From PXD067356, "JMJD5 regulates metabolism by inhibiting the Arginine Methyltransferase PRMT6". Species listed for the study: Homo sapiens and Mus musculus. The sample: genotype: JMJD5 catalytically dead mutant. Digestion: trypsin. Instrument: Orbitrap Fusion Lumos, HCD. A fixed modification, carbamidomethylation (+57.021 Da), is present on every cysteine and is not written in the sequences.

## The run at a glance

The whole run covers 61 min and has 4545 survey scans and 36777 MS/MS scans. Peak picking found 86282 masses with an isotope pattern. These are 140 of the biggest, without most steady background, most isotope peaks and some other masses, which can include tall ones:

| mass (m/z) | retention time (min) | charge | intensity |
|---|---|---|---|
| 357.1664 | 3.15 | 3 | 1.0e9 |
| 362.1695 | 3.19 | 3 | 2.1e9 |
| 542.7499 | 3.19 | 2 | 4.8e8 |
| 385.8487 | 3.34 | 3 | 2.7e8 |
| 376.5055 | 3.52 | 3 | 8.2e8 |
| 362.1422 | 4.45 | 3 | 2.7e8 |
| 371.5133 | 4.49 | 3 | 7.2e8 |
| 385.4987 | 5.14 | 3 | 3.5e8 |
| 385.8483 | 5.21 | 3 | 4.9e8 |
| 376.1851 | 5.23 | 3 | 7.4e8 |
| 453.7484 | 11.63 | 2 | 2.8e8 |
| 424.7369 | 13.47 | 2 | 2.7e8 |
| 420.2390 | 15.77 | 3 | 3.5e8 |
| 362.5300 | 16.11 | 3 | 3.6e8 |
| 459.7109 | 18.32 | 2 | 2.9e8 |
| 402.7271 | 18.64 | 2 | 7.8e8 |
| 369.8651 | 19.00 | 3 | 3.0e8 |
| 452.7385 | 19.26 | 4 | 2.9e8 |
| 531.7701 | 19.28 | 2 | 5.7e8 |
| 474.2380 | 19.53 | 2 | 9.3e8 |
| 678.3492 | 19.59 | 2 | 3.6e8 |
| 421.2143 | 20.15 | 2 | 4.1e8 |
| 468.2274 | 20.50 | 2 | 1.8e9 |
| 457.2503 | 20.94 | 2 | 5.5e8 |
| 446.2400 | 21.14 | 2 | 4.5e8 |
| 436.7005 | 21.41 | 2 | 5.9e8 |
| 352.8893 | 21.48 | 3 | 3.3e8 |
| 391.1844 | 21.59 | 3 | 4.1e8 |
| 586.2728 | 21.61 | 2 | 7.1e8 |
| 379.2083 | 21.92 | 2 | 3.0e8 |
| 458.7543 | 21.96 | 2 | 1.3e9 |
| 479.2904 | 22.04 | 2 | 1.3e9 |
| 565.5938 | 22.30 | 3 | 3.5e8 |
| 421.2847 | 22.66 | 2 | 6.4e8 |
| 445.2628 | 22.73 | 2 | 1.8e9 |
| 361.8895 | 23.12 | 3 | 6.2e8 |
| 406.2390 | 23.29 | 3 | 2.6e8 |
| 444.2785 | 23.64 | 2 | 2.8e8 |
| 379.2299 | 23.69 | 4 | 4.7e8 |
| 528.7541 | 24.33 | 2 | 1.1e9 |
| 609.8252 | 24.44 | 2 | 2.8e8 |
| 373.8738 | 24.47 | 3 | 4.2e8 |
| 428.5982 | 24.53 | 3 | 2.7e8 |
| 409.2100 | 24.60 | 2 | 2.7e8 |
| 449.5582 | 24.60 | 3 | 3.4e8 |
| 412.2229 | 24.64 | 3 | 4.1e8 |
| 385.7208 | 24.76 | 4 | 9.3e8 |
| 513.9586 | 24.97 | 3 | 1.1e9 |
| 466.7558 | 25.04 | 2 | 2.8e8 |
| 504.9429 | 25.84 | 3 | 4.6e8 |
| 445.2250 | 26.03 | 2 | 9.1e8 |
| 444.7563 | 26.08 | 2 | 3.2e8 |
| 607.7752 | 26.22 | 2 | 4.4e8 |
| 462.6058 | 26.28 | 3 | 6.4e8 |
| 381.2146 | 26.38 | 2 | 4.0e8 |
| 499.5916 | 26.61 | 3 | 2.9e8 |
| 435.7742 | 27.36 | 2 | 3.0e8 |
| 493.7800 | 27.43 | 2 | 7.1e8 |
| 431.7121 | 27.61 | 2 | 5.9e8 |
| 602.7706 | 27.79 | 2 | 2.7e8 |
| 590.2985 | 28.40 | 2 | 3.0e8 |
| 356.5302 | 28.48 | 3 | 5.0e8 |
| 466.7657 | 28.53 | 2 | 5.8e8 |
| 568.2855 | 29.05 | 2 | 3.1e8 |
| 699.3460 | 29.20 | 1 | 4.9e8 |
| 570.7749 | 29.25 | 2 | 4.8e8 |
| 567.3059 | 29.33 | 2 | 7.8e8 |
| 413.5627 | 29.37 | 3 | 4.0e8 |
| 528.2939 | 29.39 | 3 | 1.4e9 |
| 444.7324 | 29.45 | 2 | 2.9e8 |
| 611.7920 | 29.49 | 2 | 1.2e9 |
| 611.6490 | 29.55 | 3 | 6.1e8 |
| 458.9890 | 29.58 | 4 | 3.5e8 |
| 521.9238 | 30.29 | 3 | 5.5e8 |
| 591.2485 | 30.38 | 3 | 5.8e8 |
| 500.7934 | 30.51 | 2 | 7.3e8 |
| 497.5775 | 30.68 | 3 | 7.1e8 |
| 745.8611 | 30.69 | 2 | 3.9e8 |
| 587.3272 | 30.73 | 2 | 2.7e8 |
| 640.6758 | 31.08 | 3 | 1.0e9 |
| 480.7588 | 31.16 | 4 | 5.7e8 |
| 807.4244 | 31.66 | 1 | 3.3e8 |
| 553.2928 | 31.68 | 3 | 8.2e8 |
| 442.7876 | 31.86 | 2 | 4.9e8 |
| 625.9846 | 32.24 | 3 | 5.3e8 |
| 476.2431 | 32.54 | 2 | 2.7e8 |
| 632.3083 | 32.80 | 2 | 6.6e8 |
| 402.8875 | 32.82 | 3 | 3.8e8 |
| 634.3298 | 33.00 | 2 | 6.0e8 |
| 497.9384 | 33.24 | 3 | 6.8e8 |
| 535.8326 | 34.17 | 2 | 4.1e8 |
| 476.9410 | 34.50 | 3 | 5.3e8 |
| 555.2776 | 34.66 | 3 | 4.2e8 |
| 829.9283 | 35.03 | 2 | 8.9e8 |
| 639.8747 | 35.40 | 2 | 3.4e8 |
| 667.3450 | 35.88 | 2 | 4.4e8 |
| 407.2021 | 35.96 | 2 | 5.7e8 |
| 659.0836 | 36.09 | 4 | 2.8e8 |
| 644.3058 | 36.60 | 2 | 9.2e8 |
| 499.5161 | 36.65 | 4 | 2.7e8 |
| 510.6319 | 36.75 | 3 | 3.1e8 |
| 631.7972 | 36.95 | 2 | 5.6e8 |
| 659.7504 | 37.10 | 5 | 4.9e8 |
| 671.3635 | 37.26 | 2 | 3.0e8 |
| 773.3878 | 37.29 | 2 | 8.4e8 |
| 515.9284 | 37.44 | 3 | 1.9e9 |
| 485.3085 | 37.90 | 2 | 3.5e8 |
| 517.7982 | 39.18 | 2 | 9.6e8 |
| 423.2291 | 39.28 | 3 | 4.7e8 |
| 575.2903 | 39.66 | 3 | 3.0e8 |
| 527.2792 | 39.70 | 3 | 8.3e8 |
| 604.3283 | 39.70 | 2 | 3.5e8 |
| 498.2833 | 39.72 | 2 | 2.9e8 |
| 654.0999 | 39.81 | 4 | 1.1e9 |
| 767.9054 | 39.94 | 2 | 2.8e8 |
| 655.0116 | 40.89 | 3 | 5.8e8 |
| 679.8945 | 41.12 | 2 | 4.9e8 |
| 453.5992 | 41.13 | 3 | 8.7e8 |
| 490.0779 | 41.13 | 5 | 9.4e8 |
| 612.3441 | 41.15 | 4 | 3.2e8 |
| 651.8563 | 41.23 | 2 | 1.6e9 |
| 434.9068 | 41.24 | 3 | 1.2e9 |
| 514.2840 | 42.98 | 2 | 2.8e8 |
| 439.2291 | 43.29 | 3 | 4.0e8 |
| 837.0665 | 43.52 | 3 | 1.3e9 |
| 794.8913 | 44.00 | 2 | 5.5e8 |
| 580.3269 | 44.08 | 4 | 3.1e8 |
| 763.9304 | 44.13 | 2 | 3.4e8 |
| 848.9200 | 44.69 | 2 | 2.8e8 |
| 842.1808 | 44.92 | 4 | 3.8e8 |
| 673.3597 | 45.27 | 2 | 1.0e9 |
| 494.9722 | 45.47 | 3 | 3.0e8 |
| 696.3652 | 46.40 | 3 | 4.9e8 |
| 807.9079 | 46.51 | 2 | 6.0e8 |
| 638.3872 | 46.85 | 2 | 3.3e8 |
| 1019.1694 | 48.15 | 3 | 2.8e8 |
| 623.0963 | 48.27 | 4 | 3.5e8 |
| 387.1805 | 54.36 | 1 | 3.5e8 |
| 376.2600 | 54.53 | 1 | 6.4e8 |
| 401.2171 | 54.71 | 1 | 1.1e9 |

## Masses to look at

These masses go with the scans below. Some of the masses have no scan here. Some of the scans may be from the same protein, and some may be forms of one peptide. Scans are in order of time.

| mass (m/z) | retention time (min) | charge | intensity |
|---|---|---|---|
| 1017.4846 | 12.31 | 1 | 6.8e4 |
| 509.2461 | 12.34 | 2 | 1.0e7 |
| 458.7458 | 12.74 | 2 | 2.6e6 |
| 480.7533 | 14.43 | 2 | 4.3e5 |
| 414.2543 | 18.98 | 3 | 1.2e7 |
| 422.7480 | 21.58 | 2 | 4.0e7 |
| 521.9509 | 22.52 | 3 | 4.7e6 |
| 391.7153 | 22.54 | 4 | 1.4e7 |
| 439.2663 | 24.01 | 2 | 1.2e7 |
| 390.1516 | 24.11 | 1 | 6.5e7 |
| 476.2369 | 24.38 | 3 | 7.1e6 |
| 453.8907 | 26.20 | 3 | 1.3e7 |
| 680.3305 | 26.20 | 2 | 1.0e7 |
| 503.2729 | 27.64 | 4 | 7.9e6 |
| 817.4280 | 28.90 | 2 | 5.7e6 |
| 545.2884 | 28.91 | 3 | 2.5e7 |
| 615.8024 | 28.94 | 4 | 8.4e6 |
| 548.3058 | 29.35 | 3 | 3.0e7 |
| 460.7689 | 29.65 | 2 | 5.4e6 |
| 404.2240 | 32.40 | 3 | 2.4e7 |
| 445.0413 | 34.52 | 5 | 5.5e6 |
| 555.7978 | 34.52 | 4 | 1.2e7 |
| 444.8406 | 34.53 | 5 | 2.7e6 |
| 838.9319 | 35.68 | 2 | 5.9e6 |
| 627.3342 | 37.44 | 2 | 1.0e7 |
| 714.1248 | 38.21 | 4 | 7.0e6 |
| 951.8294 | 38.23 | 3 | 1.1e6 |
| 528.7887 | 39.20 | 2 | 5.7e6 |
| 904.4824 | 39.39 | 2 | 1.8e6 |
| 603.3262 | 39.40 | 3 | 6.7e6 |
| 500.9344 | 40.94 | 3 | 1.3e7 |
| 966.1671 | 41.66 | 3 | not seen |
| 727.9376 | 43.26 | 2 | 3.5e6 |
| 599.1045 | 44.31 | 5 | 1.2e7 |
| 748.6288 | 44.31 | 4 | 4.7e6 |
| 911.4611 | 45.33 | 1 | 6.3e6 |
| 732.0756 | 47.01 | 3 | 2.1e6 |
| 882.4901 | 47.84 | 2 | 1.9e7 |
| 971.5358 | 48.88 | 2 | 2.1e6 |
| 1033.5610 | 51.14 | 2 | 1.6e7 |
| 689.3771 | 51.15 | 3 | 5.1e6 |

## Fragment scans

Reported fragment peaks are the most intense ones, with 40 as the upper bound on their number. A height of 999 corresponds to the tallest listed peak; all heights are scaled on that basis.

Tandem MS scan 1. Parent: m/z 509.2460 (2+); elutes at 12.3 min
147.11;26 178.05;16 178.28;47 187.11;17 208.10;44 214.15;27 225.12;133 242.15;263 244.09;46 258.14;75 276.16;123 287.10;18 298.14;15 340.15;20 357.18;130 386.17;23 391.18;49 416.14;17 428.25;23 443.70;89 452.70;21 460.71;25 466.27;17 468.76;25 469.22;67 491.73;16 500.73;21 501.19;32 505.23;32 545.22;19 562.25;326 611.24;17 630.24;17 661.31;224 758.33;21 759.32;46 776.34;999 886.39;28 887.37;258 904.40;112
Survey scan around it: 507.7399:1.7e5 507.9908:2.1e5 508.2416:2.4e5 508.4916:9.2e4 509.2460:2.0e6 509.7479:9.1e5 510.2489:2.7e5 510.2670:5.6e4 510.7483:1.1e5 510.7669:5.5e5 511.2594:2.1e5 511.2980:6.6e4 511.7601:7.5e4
Leading candidate: LQDVGNDEK, probability 99%
Annotated peaks:
147.11  y1
214.15  a2
225.12  b2-NH3
242.15  b2
244.09  internal-QD
258.14  y2-H2O
276.16  y2
287.10  internal-GND
340.15  b3-NH3
357.18  b3
386.17  internal-DVGN
391.18  y3
416.14  internal-GNDE
443.70  y8-H2O^2
452.70  y8^2
500.73  parent-NH3^2
505.23  y4
545.22  y5-NH3
562.25  y5
661.31  y6
758.33  y7-H2O
759.32  y7-NH3
776.34  y7
886.39  y8-H2O
887.37  y8-NH3
904.40  y8

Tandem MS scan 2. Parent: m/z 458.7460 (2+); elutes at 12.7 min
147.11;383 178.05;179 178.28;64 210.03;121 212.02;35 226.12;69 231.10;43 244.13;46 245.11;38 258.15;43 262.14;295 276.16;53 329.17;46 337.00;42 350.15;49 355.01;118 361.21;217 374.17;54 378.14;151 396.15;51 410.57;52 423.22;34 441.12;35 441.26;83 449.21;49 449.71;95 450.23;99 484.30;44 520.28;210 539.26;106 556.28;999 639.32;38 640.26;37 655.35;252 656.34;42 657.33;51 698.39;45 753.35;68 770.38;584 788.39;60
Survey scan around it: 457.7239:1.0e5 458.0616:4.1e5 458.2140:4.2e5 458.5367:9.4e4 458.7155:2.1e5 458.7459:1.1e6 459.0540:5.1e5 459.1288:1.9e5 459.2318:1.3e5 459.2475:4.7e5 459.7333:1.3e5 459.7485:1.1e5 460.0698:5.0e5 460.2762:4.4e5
Leading candidate: RNGIDVDK, probability 99%
Annotated peaks:
147.11  y1
244.13  y2-H2O
245.11  y2-NH3
262.14  y2
361.21  y3
441.26  b4
450.23  parent-NH3^2
539.26  b5-NH3
556.28  b5
655.35  b6
753.35  b7-NH3
770.38  b7
Another precursor seems to contribute: EEHPFEK, charge 2, m/z 458.21; its peaks: y2 276.16, b3 396.15, y3 423.22, y4 520.28, y5 657.33

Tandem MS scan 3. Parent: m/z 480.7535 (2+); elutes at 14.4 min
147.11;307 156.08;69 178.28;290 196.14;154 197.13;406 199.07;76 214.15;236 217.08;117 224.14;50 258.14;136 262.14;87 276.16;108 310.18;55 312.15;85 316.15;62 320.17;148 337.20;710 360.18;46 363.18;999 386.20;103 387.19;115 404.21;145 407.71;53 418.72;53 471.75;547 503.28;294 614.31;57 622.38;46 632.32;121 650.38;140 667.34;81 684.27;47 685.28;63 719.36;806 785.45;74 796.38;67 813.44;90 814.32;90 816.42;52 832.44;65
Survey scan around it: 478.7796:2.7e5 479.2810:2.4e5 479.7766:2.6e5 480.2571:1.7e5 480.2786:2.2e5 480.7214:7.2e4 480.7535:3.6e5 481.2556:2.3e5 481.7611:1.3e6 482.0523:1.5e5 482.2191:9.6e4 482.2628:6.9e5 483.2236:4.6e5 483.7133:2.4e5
Leading candidate: QISEVQEK, probability 99%
Annotated peaks:
147.11  y1
199.07  internal-SE-H2O
214.15  a2
217.08  internal-SE
224.14  b2-H2O
258.14  y2-H2O
276.16  y2
312.15  b3-NH3
316.15  internal-SEV
360.18  y6^2
386.20  y3-H2O
387.19  y3-NH3
404.21  y3
471.75  parent-H2O^2
503.28  y4
614.31  y5-H2O
632.32  y5
667.34  b6-H2O
719.36  y6
796.38  b7-H2O
832.44  y7

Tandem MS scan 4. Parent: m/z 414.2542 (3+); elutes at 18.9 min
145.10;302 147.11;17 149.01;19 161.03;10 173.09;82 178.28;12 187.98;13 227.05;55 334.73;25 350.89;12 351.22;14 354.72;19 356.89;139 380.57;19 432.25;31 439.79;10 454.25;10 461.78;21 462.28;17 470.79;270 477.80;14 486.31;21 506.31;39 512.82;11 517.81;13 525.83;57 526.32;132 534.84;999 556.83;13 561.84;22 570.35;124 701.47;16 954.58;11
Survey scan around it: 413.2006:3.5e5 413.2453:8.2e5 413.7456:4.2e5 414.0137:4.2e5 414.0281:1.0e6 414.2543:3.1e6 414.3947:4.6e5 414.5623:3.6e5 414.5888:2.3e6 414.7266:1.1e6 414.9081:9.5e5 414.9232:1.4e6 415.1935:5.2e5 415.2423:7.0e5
Leading candidate: TAPNRAIRITK, probability 99%
Annotated peaks:
145.10  a2
147.11  y1
173.09  b2
356.89  y9^3
380.57  y10^3
432.25  b8-NH3^2
477.80  y8-NH3^2
486.31  y8^2
525.83  y9-H2O^2
526.32  y9-NH3^2
534.84  y9^2
561.84  y10-NH3^2
570.35  y10^2
701.47  y6
954.58  y8-NH3

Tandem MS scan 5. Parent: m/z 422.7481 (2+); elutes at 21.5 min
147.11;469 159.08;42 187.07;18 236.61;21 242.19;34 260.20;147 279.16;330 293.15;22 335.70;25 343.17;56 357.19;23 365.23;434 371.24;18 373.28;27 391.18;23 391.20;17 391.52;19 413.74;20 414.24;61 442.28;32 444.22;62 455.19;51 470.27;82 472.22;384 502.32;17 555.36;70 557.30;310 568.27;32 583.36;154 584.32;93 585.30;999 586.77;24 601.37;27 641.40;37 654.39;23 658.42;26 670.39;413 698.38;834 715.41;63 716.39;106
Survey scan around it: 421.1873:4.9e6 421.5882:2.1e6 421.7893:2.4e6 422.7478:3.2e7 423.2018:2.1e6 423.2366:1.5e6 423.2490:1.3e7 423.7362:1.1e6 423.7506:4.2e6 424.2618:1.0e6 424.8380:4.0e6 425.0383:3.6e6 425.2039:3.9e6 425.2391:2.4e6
Leading candidate: DAREILK, probability 99%
Annotated peaks:
147.11  y1
159.08  a2
187.07  b2
236.61  b4^2
242.19  y2-H2O
260.20  y2
293.15  b5^2
343.17  b3
357.19  internal-ARE
365.23  y6^2
373.28  y3
413.74  parent-H2O^2
414.24  parent-NH3^2
444.22  a4
455.19  b4-NH3
470.27  internal-AREI
472.22  b4
502.32  y4
557.30  a5
568.27  b5-NH3
585.30  b5
641.40  y5-NH3
658.42  y5
670.39  a6
698.38  b6

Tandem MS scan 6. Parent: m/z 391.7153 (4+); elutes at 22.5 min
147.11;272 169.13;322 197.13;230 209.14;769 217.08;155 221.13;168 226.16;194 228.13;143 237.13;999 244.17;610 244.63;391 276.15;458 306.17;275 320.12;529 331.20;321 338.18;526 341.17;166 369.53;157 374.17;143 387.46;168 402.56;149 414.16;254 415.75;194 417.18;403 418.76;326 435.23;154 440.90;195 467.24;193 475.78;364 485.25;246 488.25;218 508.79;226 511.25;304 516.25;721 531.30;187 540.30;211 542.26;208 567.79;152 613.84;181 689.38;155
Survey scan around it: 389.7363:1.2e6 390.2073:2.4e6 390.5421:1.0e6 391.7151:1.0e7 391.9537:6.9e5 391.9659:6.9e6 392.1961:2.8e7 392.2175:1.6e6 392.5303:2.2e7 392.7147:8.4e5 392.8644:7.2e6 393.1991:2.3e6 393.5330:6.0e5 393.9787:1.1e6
Leading candidate: HVTFENHRIVSPK, probability 99%
Annotated peaks:
147.11  y1
209.14  a2
226.16  y2-H2O
237.13  b2
244.17  y2
331.20  y3
338.18  b3
341.17  b8^3
387.46  parent-NH3^4
418.76  y7^2
440.90  b11^3
467.24  b4-H2O
475.78  y8^2
485.25  b4
511.25  b8^2
531.30  y9-H2O^2
540.30  y9^2
567.79  b9^2
613.84  y10^2

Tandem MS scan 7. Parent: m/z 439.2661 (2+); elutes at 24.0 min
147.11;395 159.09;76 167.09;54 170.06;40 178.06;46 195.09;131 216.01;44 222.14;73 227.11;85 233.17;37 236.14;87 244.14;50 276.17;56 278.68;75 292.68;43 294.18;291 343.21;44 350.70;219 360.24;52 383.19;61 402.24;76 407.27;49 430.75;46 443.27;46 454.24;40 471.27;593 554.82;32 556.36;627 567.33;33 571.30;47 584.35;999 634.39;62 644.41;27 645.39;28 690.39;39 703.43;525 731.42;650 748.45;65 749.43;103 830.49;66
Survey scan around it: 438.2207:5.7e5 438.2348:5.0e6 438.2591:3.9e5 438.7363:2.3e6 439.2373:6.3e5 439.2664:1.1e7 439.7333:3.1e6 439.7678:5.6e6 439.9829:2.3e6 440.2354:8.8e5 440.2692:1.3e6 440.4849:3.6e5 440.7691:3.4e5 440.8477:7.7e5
Leading candidate: SRVQLFK, probability 99%
Annotated peaks:
147.11  y1
227.11  b2-NH3
236.14  b4^2
244.14  b2
276.17  y2-H2O
292.68  b5^2
294.18  y2
343.21  b3
407.27  y3
430.75  parent-NH3^2
443.27  a4
454.24  b4-NH3
471.27  b4
556.36  a5
567.33  b5-NH3
584.35  b5
634.39  y5
703.43  a6
731.42  b6

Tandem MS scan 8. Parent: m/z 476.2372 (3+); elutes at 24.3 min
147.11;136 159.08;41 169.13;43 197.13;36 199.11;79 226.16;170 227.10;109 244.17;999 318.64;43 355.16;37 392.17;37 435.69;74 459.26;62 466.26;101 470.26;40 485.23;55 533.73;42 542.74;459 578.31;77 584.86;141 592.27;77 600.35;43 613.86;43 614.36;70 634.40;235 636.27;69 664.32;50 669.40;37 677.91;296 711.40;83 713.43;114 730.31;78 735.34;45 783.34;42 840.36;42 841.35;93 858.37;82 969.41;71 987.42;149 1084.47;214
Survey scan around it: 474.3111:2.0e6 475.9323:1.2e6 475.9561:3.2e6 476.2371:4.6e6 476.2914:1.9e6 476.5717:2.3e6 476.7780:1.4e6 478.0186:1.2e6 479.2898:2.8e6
Leading candidate: VPEQGSHFSVDPK, probability 99%
Annotated peaks:
147.11  y1
169.13  a2
197.13  b2
226.16  y2-H2O
244.17  y2
355.16  internal-PEQ
485.23  b9^2
592.27  b11^2
636.27  internal-PEQGSH
664.32  y12^2
735.34  b7

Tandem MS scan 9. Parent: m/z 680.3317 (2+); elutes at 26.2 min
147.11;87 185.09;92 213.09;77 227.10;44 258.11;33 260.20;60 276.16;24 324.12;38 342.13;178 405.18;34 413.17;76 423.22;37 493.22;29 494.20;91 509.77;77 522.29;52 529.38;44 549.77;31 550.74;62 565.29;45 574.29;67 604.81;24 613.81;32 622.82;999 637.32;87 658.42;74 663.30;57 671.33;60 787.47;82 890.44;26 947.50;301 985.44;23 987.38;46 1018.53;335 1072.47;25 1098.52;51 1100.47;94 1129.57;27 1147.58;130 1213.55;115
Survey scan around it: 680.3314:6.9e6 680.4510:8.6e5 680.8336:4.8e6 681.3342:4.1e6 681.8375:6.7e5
Leading candidate: DPEACEERILK, probability 99%
Annotated peaks:
147.11  y1
185.09  a2
213.09  b2
227.10  internal-PE
260.20  y2
324.12  b3-H2O
342.13  b3
413.17  b4
494.20  b8^2
509.77  y8^2
529.38  y4
550.74  b9^2
565.29  y9-H2O^2
574.29  y9^2
613.81  y10-H2O^2
622.82  y10^2
658.42  y5
671.33  parent-H2O^2
787.47  y6
947.50  y7
987.38  b8
1018.53  y8
1072.47  a9
1100.47  b9
1129.57  y9-H2O
1147.58  y9
1213.55  b10

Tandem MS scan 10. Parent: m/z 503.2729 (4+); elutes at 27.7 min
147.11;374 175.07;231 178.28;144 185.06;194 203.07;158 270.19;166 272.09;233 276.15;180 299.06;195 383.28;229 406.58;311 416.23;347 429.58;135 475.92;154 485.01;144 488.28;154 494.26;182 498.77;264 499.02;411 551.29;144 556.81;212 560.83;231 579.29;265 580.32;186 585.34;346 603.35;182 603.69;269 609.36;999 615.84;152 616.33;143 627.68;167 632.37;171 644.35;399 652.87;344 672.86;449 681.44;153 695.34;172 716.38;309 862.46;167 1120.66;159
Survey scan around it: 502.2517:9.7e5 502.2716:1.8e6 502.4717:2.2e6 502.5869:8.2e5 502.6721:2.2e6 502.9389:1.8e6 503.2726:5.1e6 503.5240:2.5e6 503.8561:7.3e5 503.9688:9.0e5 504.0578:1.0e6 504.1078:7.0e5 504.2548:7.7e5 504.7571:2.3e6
Leading candidate: RLLSDGQQHLTESLREK, probability 99%
Annotated peaks:
147.11  y1
270.19  b2
276.15  y2
383.28  b3
475.92  y12^3
488.28  y8^2
498.77  parent-H2O^4
499.02  parent-NH3^4
556.81  y9^2
585.34  b5
616.33  b11-H2O^2
632.37  y5
862.46  y7

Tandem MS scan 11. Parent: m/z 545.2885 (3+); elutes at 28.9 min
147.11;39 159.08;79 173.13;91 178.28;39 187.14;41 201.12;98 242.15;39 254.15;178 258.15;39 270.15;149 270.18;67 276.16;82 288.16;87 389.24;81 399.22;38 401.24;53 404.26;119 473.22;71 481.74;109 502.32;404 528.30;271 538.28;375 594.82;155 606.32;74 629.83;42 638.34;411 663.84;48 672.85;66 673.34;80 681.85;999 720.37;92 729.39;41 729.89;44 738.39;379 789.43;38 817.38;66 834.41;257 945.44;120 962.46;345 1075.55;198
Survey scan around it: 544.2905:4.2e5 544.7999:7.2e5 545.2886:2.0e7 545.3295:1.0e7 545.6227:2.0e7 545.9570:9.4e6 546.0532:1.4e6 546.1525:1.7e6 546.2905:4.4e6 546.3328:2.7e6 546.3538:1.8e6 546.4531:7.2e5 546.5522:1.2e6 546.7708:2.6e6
Leading candidate: GTLSSIIQNNSDTRK, probability 99%
Annotated peaks:
147.11  y1
159.08  b2
173.13  internal-LS-CO
201.12  internal-LS
242.15  internal-IQ
254.15  b3-H2O
270.15  internal-LSS-H2O
288.16  internal-LSS
401.24  internal-LSSI
404.26  y3
473.22  y8-NH3^2
481.74  y8^2
538.28  y9^2
594.82  y10^2
606.32  y5
629.83  y11-NH3^2
638.34  y11^2
672.85  y12-H2O^2
673.34  y12-NH3^2
681.85  y12^2
720.37  y6
729.39  y13-H2O^2
729.89  y13-NH3^2
738.39  y13^2
817.38  y7-NH3
834.41  y7
945.44  y8-NH3
962.46  y8
1075.55  y9

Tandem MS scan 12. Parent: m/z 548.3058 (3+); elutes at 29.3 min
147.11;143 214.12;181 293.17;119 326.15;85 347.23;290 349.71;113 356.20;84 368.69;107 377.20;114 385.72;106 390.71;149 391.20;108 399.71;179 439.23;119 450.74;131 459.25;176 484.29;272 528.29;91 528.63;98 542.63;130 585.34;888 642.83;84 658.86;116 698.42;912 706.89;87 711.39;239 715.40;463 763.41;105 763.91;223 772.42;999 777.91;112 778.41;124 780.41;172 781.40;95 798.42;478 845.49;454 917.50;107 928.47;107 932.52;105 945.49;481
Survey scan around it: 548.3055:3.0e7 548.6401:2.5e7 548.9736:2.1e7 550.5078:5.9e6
Leading candidate: VNLRNNSFITHSLK, probability 99%
Annotated peaks:
147.11  y1
214.12  b2
293.17  y5^2
326.15  internal-THS
347.23  y3
349.71  y6^2
356.20  b6^2
390.71  b7-H2O^2
391.20  b7-NH3^2
399.71  b7^2
439.23  internal-ITHS
484.29  y4
542.63  parent-NH3^3
585.34  y5
658.86  y11^2
698.42  y6
706.89  y12-NH3^2
711.39  b6
715.40  y12^2
763.41  y13-H2O^2
763.91  y13-NH3^2
772.42  y13^2
780.41  b7-H2O
798.42  b7
845.49  y7
917.50  a8
928.47  b8-NH3
932.52  y8
945.49  b8

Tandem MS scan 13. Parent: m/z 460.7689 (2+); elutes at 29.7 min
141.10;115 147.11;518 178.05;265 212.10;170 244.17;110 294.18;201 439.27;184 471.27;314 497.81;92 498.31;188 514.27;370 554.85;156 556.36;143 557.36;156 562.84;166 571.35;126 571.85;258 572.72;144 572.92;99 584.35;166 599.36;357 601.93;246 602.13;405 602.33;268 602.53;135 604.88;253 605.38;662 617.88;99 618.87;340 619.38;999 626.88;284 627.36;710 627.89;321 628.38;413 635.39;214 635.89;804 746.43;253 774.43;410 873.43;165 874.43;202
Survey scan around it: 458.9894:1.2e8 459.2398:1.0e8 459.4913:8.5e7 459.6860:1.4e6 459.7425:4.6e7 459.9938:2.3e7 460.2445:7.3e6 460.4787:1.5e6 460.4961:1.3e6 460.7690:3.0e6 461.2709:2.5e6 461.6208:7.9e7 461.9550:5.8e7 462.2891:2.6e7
Leading candidate: (carb)-SRVQLFK, probability 25%
Annotated peaks:
147.11  y1
294.18  y2
514.27  b4
599.36  a5
627.36  b5
746.43  a6
774.43  b6

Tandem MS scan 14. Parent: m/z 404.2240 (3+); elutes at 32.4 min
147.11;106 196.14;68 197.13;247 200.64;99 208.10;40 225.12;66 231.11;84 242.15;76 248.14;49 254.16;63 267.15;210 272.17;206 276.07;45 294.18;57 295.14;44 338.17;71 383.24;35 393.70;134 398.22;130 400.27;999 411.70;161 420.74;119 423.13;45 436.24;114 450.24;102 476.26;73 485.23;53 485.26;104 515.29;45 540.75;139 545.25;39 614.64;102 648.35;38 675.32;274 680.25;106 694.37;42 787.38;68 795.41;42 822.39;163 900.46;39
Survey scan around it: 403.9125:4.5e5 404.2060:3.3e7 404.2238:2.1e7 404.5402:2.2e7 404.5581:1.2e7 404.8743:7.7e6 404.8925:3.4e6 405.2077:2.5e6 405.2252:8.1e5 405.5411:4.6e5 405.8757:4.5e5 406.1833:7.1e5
Leading candidate: QIEYRNLFK, probability 99%
Annotated peaks:
147.11  y1
225.12  b2-NH3
242.15  b2
294.18  y2
393.70  b6-H2O^2
398.22  parent-H2O^3
420.74  y6^2
450.24  b7-H2O^2
476.26  y7-H2O^2
485.26  y7^2
787.38  b6-NH3
900.46  b7-NH3
Another precursor seems to contribute: LQFFCDPRK, charge 3, m/z 404.21; its peaks: y3 400.27, y4 515.29, y5 675.32, y6 822.39

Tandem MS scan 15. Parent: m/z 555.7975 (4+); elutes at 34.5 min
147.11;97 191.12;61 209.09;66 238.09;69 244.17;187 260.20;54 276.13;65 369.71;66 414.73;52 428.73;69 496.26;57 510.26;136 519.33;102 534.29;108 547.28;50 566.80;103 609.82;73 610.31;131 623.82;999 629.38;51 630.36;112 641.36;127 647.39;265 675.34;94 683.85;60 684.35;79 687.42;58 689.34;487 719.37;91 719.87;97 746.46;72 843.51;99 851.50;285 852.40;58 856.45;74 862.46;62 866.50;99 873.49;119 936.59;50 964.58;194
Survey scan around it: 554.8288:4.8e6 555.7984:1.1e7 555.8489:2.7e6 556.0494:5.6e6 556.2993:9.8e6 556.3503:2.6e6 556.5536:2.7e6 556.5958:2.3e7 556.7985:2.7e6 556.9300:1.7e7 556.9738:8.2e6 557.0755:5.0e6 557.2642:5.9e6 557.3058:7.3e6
Leading candidate: YSLRAQHYINMPVQFKPK, probability 99%
Annotated peaks:
147.11  y1
244.17  y2
276.13  internal-QF
428.73  b7^2
510.26  b8^2
519.33  y4
566.80  b9^2
623.82  b10^2
630.36  y5-NH3
647.39  y5
689.34  b11^2
746.46  y6
843.51  y7
856.45  b7

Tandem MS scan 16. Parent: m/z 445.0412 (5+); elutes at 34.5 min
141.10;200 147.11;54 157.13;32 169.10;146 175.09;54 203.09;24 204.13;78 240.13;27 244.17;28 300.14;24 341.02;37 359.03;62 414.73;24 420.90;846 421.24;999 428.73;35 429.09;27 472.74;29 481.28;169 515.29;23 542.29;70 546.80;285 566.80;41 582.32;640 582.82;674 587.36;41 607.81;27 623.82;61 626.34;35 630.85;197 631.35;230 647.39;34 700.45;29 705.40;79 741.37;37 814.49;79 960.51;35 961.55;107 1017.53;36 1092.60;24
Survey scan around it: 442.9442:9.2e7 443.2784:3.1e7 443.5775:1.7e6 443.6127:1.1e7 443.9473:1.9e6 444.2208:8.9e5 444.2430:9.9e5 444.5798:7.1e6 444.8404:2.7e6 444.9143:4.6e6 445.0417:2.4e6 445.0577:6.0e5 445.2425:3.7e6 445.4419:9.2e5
Leading candidate: YSLRAQHYINMPVQFKPK via the M+1 peak, probability 90%
Annotated peaks:
147.11  y1
244.17  y2
428.73  b7^2
566.80  b9^2
623.82  b10^2
647.39  y5

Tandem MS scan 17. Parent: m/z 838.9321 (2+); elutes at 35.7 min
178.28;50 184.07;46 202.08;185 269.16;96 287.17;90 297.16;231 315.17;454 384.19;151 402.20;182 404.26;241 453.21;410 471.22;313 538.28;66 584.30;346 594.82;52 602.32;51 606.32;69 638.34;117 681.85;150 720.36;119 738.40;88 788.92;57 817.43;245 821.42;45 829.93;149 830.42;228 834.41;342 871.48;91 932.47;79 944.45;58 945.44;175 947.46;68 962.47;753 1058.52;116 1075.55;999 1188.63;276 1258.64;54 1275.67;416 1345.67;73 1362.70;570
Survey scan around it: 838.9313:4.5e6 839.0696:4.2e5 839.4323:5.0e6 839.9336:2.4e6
Compared with scan 11, this peptide measures about 43.01 Da heavier. The peaks in common include that scan's y7, y8, y9, y9^2, y10^2, y11^2, y12^2 and y13^2. Shifted by that mass: that scan's b2 to 202.08.
Leading candidate: (carb)-GTLSSIIQNNSDTRK, probability 90%
Annotated peaks:
184.07  b2-H2O
202.08  b2
287.17  a3
297.16  b3-H2O
315.17  b3
384.19  b4-H2O
402.20  b4
404.26  y3
471.22  b5-H2O
538.28  y9^2
584.30  b6-H2O
594.82  y10^2
602.32  b6
606.32  y5
638.34  y11^2
681.85  y12^2
720.36  y6
738.40  y13^2
788.92  y14^2
829.93  parent-H2O^2
830.42  parent-NH3^2
834.41  y7
944.45  y8-H2O
945.44  y8-NH3
962.47  y8
1058.52  y9-NH3
1075.55  y9
1188.63  y10
1258.64  y11-NH3
1275.67  y11
1345.67  y12-NH3
1362.70  y12

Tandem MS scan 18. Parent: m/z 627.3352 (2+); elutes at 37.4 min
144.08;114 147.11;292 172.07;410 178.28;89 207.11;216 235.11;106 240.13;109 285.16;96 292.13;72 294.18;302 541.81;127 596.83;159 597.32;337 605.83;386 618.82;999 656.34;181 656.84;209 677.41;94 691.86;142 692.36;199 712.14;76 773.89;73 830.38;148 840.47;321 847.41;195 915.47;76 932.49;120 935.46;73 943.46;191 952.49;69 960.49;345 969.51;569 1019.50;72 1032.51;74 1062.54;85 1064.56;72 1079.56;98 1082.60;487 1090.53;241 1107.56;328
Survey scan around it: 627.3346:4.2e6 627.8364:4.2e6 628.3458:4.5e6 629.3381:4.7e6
Compared with scan 14, this peptide measures about 43.01 Da heavier. Recurring here: scan 14's y1 and y2. Shifted by that mass: that scan's b2 to 285.16.
Leading candidate: (carb)-QIEYRNLFK, probability 85%
Annotated peaks:
144.08  a1
147.11  y1
172.07  b1
285.16  b2
294.18  y2
541.81  y8^2
618.82  parent-NH3^2
677.41  y5
830.38  b6-NH3
840.47  y6
847.41  b6
932.49  a7
943.46  b7-NH3
952.49  y7-NH3
960.49  b7
969.51  y7
1079.56  a8
1082.60  y8
1090.53  b8-NH3
1107.56  b8

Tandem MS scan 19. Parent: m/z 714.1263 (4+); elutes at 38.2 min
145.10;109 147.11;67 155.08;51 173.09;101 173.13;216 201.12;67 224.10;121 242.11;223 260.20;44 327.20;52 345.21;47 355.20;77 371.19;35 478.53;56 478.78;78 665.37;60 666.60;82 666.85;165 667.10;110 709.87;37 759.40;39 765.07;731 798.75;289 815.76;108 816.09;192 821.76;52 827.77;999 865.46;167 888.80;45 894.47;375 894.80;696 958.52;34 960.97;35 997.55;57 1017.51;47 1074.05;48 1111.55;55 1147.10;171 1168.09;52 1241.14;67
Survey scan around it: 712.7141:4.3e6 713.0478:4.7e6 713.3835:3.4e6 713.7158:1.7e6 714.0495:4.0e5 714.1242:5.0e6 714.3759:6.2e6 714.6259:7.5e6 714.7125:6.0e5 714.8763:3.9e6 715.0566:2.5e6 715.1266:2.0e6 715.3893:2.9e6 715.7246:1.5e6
Leading candidate: ATSISTPSDSYSSVRNPRITSLCLLK, probability 90%
Annotated peaks:
145.10  a2
147.11  y1
155.08  b2-H2O
173.09  b2
173.13  internal-SI-CO
201.12  internal-SI
242.11  b3-H2O
260.20  y2
355.20  b4-H2O
665.37  y17^3
709.87  parent-NH3^4
765.07  y20^3
798.75  y21^3
827.77  y22^3
865.46  y23^3
894.47  y24^3
894.80  y24^3 iso1
997.55  y17^2
1147.10  y20^2
1241.14  y22^2

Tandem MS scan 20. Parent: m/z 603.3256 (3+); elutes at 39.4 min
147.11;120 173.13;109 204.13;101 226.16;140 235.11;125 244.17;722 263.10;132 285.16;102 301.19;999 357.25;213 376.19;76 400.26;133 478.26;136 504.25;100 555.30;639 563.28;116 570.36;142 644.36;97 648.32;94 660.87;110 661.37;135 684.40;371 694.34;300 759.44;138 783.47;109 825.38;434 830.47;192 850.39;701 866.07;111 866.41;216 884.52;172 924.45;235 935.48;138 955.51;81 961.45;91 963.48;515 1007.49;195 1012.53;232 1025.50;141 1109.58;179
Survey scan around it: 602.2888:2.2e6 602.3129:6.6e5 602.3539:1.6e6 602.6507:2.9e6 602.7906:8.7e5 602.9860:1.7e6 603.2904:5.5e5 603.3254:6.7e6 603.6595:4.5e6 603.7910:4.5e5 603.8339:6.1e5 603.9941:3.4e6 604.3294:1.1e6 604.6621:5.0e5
Leading candidate: KLSDSYMVTVNGLVPGK, probability 99%
Annotated peaks:
147.11  y1
204.13  y2
285.16  internal-NGL
301.19  y3
400.26  y4
504.25  b9-H2O^2
570.36  y6
648.32  b12^2
684.40  y7
694.34  b6
783.47  y8
825.38  b7
884.52  y9
924.45  b8
1007.49  b9-H2O
1025.50  b9

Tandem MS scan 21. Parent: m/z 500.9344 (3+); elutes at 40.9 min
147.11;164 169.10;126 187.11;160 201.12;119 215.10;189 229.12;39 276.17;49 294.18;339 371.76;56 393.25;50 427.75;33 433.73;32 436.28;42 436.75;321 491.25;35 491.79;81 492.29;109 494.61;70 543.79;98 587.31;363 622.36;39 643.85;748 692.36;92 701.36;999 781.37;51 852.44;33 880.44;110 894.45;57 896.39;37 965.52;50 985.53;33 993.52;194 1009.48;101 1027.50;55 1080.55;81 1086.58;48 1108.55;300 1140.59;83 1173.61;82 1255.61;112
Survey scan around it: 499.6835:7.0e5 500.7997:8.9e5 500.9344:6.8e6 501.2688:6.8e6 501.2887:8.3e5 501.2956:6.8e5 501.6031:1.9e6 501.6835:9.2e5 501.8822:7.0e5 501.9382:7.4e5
Leading candidate: VDLSTYRCLVFK, probability 99%
Annotated peaks:
147.11  y1
187.11  a2
201.12  internal-LS
215.10  b2
229.12  internal-DL
276.17  y2-H2O
294.18  y2
393.25  y3
543.79  y8^2
587.31  y9^2
643.85  y10^2
692.36  y11-H2O^2
701.36  y11^2
985.53  y7
1080.55  a9
1086.58  y8
1108.55  b9
1173.61  y9

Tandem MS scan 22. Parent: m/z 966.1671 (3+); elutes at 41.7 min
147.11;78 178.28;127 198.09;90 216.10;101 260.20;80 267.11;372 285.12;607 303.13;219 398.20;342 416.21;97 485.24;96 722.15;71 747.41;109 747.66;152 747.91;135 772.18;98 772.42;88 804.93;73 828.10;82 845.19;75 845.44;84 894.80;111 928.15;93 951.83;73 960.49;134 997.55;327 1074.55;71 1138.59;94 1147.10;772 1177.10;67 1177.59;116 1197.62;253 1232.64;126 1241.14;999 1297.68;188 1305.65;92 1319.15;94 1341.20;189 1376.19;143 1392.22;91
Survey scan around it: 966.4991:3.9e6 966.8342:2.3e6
Leading candidate: (carb)-ATSISTPSDSYSSVRNPRITSLCLLK, probability 40%
Annotated peaks:
147.11  y1
198.09  b2-H2O
216.10  b2
260.20  y2
285.12  b3-H2O
303.13  b3
398.20  b4-H2O
416.21  b4
485.24  b5-H2O
928.15  y25^3
960.49  parent-NH3^3
997.55  y17^2
1138.59  y20-NH3^2
1147.10  y20^2
1197.62  y21^2
1232.64  y22-NH3^2
1241.14  y22^2
1297.68  y23^2
1319.15  b24^2
1341.20  y24^2

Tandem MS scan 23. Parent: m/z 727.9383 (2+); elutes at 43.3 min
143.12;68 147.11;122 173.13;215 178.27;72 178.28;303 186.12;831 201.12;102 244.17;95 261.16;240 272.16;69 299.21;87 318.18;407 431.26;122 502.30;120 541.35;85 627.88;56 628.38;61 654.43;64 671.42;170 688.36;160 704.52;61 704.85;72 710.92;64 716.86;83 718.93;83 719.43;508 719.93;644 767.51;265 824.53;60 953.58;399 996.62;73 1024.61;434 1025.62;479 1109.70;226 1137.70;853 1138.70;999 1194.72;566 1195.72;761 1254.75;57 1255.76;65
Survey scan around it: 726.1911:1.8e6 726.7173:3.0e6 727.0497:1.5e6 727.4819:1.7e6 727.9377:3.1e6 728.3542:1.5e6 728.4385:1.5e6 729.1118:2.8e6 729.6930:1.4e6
Leading candidate: SIAIRLIGEALGKN, probability 99%
Annotated peaks:
173.13  a2
186.12  internal-GK
201.12  b2
244.17  a3
261.16  y2
272.16  b3
299.21  internal-LGK
318.18  y3
431.26  y4
502.30  y5
541.35  b5
627.88  y12^2
628.38  y12^2 iso1
654.43  b6
688.36  y7
718.93  parent-H2O^2
719.43  parent-NH3^2
719.93  parent-NH3^2 iso1
767.51  b7
824.53  b8
953.58  b9
996.62  a10
1024.61  b10
1025.62  b10 iso1
1109.70  a11
1137.70  b11
1138.70  b11 iso1
1194.72  b12
1195.72  b12 iso1
1254.75  y12
1255.76  y12 iso1

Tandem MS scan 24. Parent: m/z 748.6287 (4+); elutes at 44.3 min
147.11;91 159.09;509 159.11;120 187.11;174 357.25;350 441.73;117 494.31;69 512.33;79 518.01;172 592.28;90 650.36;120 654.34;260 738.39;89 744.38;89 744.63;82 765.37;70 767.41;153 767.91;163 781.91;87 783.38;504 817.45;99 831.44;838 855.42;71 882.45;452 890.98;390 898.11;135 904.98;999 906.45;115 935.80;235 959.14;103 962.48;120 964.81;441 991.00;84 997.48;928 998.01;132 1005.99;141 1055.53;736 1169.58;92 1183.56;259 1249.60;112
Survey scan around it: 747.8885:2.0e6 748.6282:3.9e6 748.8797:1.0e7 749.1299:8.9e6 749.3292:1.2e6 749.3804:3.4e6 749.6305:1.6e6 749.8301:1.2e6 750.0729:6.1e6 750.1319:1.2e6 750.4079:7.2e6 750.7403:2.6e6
Leading candidate: VSITFLPRGRGDYAQFWDVECHPLK, probability 99%
Annotated peaks:
147.11  y1
159.09  W immonium
159.11  a2
187.11  b2
357.25  y3
441.73  y7^2
494.31  y4
592.28  y9^2
650.36  b12^2
654.34  y5
744.38  parent-NH3^4
744.63  parent-NH3^4 iso1
767.41  b14^2
767.91  b14^2 iso1
783.38  y6
831.44  b15^2
882.45  y7
898.11  y22^3
904.98  b16^2
935.80  y23^3
964.81  y24^3
997.48  y8
998.01  b17^2
1055.53  b18^2
1169.58  b20^2
1183.56  y9
1249.60  b21^2

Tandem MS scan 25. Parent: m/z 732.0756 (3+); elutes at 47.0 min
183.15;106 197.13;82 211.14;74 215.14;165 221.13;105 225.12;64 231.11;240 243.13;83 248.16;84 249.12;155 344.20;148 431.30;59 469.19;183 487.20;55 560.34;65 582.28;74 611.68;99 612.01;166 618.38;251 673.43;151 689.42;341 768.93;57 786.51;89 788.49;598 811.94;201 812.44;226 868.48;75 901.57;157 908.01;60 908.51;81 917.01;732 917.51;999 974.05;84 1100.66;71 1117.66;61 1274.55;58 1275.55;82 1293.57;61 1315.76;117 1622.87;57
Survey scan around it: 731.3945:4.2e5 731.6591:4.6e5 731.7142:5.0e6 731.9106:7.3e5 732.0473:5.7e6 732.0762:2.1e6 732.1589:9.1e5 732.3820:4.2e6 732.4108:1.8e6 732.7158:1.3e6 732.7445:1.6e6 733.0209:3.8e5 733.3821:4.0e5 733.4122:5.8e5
Leading candidate: FTIPLSGYGGTSNLILEGVKK, probability 99%
Annotated peaks:
221.13  a2
231.11  b2-H2O
249.12  b2
344.20  b3-H2O
431.30  y4
560.34  y5
611.68  y18^3
612.01  y18^3 iso1
673.43  y6
786.51  y7
811.94  y16^2
812.44  y16^2 iso1
868.48  y17^2
908.01  y18-H2O^2
908.51  y18-NH3^2
917.01  y18^2
917.51  y18^2 iso1
1100.66  y10
1315.76  y13
1622.87  y16

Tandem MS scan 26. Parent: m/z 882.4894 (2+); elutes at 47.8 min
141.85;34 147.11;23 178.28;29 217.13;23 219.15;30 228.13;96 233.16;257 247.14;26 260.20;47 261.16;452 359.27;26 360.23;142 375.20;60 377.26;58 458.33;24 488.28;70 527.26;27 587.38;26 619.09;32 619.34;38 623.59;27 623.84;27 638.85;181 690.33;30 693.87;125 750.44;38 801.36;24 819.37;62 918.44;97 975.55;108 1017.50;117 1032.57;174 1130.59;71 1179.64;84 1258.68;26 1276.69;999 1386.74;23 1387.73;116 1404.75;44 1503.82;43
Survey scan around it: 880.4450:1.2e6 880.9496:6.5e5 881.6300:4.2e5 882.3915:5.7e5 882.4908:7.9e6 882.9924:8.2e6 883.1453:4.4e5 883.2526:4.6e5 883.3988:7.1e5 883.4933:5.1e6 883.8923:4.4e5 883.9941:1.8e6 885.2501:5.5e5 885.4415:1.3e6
Leading candidate: IFVQPFGPQYEVVLK, probability 99%
Annotated peaks:
147.11  y1
219.15  internal-FV-CO
228.13  internal-VQ
233.16  a2
247.14  internal-FV
260.20  y2
261.16  b2
359.27  y3
360.23  b3
375.20  internal-FVQ
458.33  y4
488.28  b4
527.26  internal-PFGPQ
587.38  y5
638.85  y11^2
690.33  internal-PFGPQY
693.87  y12-H2O^2
750.44  y6
975.55  y8
1032.57  y9
1179.64  y10
1258.68  y11-H2O
1276.69  y11
1386.74  y12-H2O
1404.75  y12
1503.82  y13

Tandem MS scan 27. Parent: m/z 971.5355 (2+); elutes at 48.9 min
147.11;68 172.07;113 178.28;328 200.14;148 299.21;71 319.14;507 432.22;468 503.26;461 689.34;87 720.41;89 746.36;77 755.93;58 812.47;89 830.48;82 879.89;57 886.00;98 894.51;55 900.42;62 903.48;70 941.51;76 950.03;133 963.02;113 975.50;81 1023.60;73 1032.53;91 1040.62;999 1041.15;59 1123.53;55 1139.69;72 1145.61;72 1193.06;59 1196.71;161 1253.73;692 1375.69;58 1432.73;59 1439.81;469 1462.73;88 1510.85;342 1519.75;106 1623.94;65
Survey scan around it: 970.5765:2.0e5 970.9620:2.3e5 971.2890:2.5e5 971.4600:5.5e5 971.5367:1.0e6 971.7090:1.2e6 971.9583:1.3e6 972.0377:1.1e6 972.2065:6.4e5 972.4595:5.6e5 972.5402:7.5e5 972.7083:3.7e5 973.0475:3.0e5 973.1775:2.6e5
Leading candidate: (carb)-QFLAWGGVPLGRTQLQK, probability 90%
Annotated peaks:
147.11  y1
172.07  b1
319.14  b2
432.22  b3
503.26  b4
689.34  b5
720.41  y13^2
746.36  b6
755.93  y14^2
812.47  y15^2
830.48  y7
886.00  y16^2
963.02  parent-NH3^2
1023.60  y9-NH3
1040.62  y9
1139.69  y10
1196.71  y11
1253.73  y12
1439.81  y13
1510.85  y14
1623.94  y15

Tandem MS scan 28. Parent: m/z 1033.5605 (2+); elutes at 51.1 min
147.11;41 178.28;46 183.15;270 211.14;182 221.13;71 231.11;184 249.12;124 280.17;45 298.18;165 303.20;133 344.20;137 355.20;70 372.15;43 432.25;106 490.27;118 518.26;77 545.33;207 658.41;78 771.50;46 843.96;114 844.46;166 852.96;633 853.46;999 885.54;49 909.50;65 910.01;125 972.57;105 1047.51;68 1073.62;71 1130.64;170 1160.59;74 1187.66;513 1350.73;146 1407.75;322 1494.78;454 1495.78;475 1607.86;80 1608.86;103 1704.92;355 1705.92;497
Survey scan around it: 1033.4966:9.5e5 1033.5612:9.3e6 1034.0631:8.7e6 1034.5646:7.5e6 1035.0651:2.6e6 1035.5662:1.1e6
Relative to scan 25, this peptide measures about 128.10 Da lighter. Recurring here: that scan's b2. Moved by the same mass: scan 25's y4 to 303.20 (y3 here), y5 to 432.25 (y4 here), y6 to 545.33 (y5 here), y7 to 658.41 (y6 here), y10 to 972.57 (y9 here).
Leading candidate: FTIPLSGYGGTSNLILEGVK, probability 99%
Annotated peaks:
147.11  y1
183.15  internal-IP-CO
211.14  internal-IP
221.13  a2
231.11  b2-H2O
249.12  b2
280.17  internal-PLS-H2O
298.18  internal-PLS
303.20  y3
344.20  b3-H2O
355.20  internal-PLSG
432.25  y4
518.26  internal-PLSGY
545.33  y5
658.41  y6
771.50  y7
843.96  y17-H2O^2
844.46  y17-H2O^2 iso1
852.96  y17^2
853.46  y17^2 iso1
885.54  y8
909.50  y18^2
910.01  y18^2 iso1
972.57  y9
1073.62  y10
1130.64  y11
1187.66  y12
1350.73  y13
1407.75  y14
1494.78  y15
1495.78  y15 iso1
1607.86  y16
1608.86  y16 iso1
1704.92  y17
1705.92  y17 iso1

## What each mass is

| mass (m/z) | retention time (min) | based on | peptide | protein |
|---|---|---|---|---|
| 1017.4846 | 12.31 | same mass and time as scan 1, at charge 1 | LQDVGNDEK | CEP192 |
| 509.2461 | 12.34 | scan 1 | LQDVGNDEK | CEP192 |
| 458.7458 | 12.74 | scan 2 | RNGIDVDK | SAMHD1 |
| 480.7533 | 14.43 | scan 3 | QISEVQEK | CENPE |
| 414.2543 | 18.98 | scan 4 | TAPNRAIRITK | SAMHD1 |
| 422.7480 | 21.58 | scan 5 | DAREILK | SAMHD1 |
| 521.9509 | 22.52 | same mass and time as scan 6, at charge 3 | HVTFENHRIVSPK | CEP192 |
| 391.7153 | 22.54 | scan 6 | HVTFENHRIVSPK | CEP192 |
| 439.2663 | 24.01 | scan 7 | SRVQLFK | SAMHD1 |
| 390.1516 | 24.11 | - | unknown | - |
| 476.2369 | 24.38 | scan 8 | VPEQGSHFSVDPK | CEP192 |
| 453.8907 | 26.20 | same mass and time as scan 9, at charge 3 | DPEACEERILK | CEP192 |
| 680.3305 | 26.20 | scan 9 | DPEACEERILK | CEP192 |
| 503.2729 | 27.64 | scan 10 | RLLSDGQQHLTESLREK | CENPE |
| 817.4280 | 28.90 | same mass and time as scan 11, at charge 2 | GTLSSIIQNNSDTRK | CEP192 |
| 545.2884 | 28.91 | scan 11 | GTLSSIIQNNSDTRK | CEP192 |
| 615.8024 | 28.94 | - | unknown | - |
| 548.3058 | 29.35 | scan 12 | VNLRNNSFITHSLK | CEP192 |
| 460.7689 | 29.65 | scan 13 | (carb)-SRVQLFK (only a guess) | SAMHD1, if the peptide is right |
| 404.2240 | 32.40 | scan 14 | QIEYRNLFK | SAMHD1 |
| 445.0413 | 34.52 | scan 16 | YSLRAQHYINMPVQFKPK via the M+1 peak | CEP192 |
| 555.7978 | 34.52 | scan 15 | YSLRAQHYINMPVQFKPK | CEP192 |
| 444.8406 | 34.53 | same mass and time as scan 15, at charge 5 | YSLRAQHYINMPVQFKPK | CEP192 |
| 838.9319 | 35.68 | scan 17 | (carb)-GTLSSIIQNNSDTRK | CEP192 |
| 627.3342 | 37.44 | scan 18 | (carb)-QIEYRNLFK | SAMHD1 |
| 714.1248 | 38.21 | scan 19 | ATSISTPSDSYSSVRNPRITSLCLLK | CEP192 |
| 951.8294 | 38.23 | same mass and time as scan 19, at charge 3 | ATSISTPSDSYSSVRNPRITSLCLLK | CEP192 |
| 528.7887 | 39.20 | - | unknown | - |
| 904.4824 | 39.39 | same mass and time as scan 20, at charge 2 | KLSDSYMVTVNGLVPGK | CEP192 |
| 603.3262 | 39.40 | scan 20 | KLSDSYMVTVNGLVPGK | CEP192 |
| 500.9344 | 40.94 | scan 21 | VDLSTYRCLVFK | CEP192 |
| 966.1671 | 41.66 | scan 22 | (carb)-ATSISTPSDSYSSVRNPRITSLCLLK (only a guess) | CEP192, if the peptide is right |
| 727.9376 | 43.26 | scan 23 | SIAIRLIGEALGKN | CEP192 |
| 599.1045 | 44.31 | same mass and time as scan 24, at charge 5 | VSITFLPRGRGDYAQFWDVECHPLK | CEP192 |
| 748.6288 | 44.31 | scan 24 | VSITFLPRGRGDYAQFWDVECHPLK | CEP192 |
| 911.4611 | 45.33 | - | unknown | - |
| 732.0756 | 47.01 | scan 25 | FTIPLSGYGGTSNLILEGVKK | CEP192 |
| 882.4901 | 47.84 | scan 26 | IFVQPFGPQYEVVLK | CEP192 |
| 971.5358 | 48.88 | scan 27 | (carb)-QFLAWGGVPLGRTQLQK | CEP192 |
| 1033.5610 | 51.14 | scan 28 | FTIPLSGYGGTSNLILEGVK | CEP192 |
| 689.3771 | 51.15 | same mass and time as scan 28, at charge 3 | FTIPLSGYGGTSNLILEGVK | CEP192 |

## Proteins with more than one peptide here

- Scans 1, 6, 8, 9, 11, 12, 15, 16, 17, 19, 20, 21, 23, 24, 25, 26, 27 and 28: 16 peptides of Centrosomal protein of 192 kDa (CEP192, Q8TEP8). These scans cover residues 888-922, 949-961, 1102-1116, 1420-1431, 1686-1698, 1718-1743, 1770-1786, 1871-1907, 2350-2374, 2461-2474, 2489-2506 and 2524-2537 of its 2537 residues. Scan 22 may belong here too.
- Scans 2, 4, 5, 7, 14 and 18: 5 peptides of Deoxynucleoside triphosphate triphosphohydrolase SAMHD1 (SAMHD1, Q9Y3Z3). These scans cover residues 305-312, 440-455, 524-534 and 616-622 of its 626 residues. Scan 13 may belong here too.
- Scans 3 and 10: 2 peptides of Centromere-associated protein E (CENPE, Q02224). These scans cover residues 1539-1546 and 2080-2096 of its 2701 residues.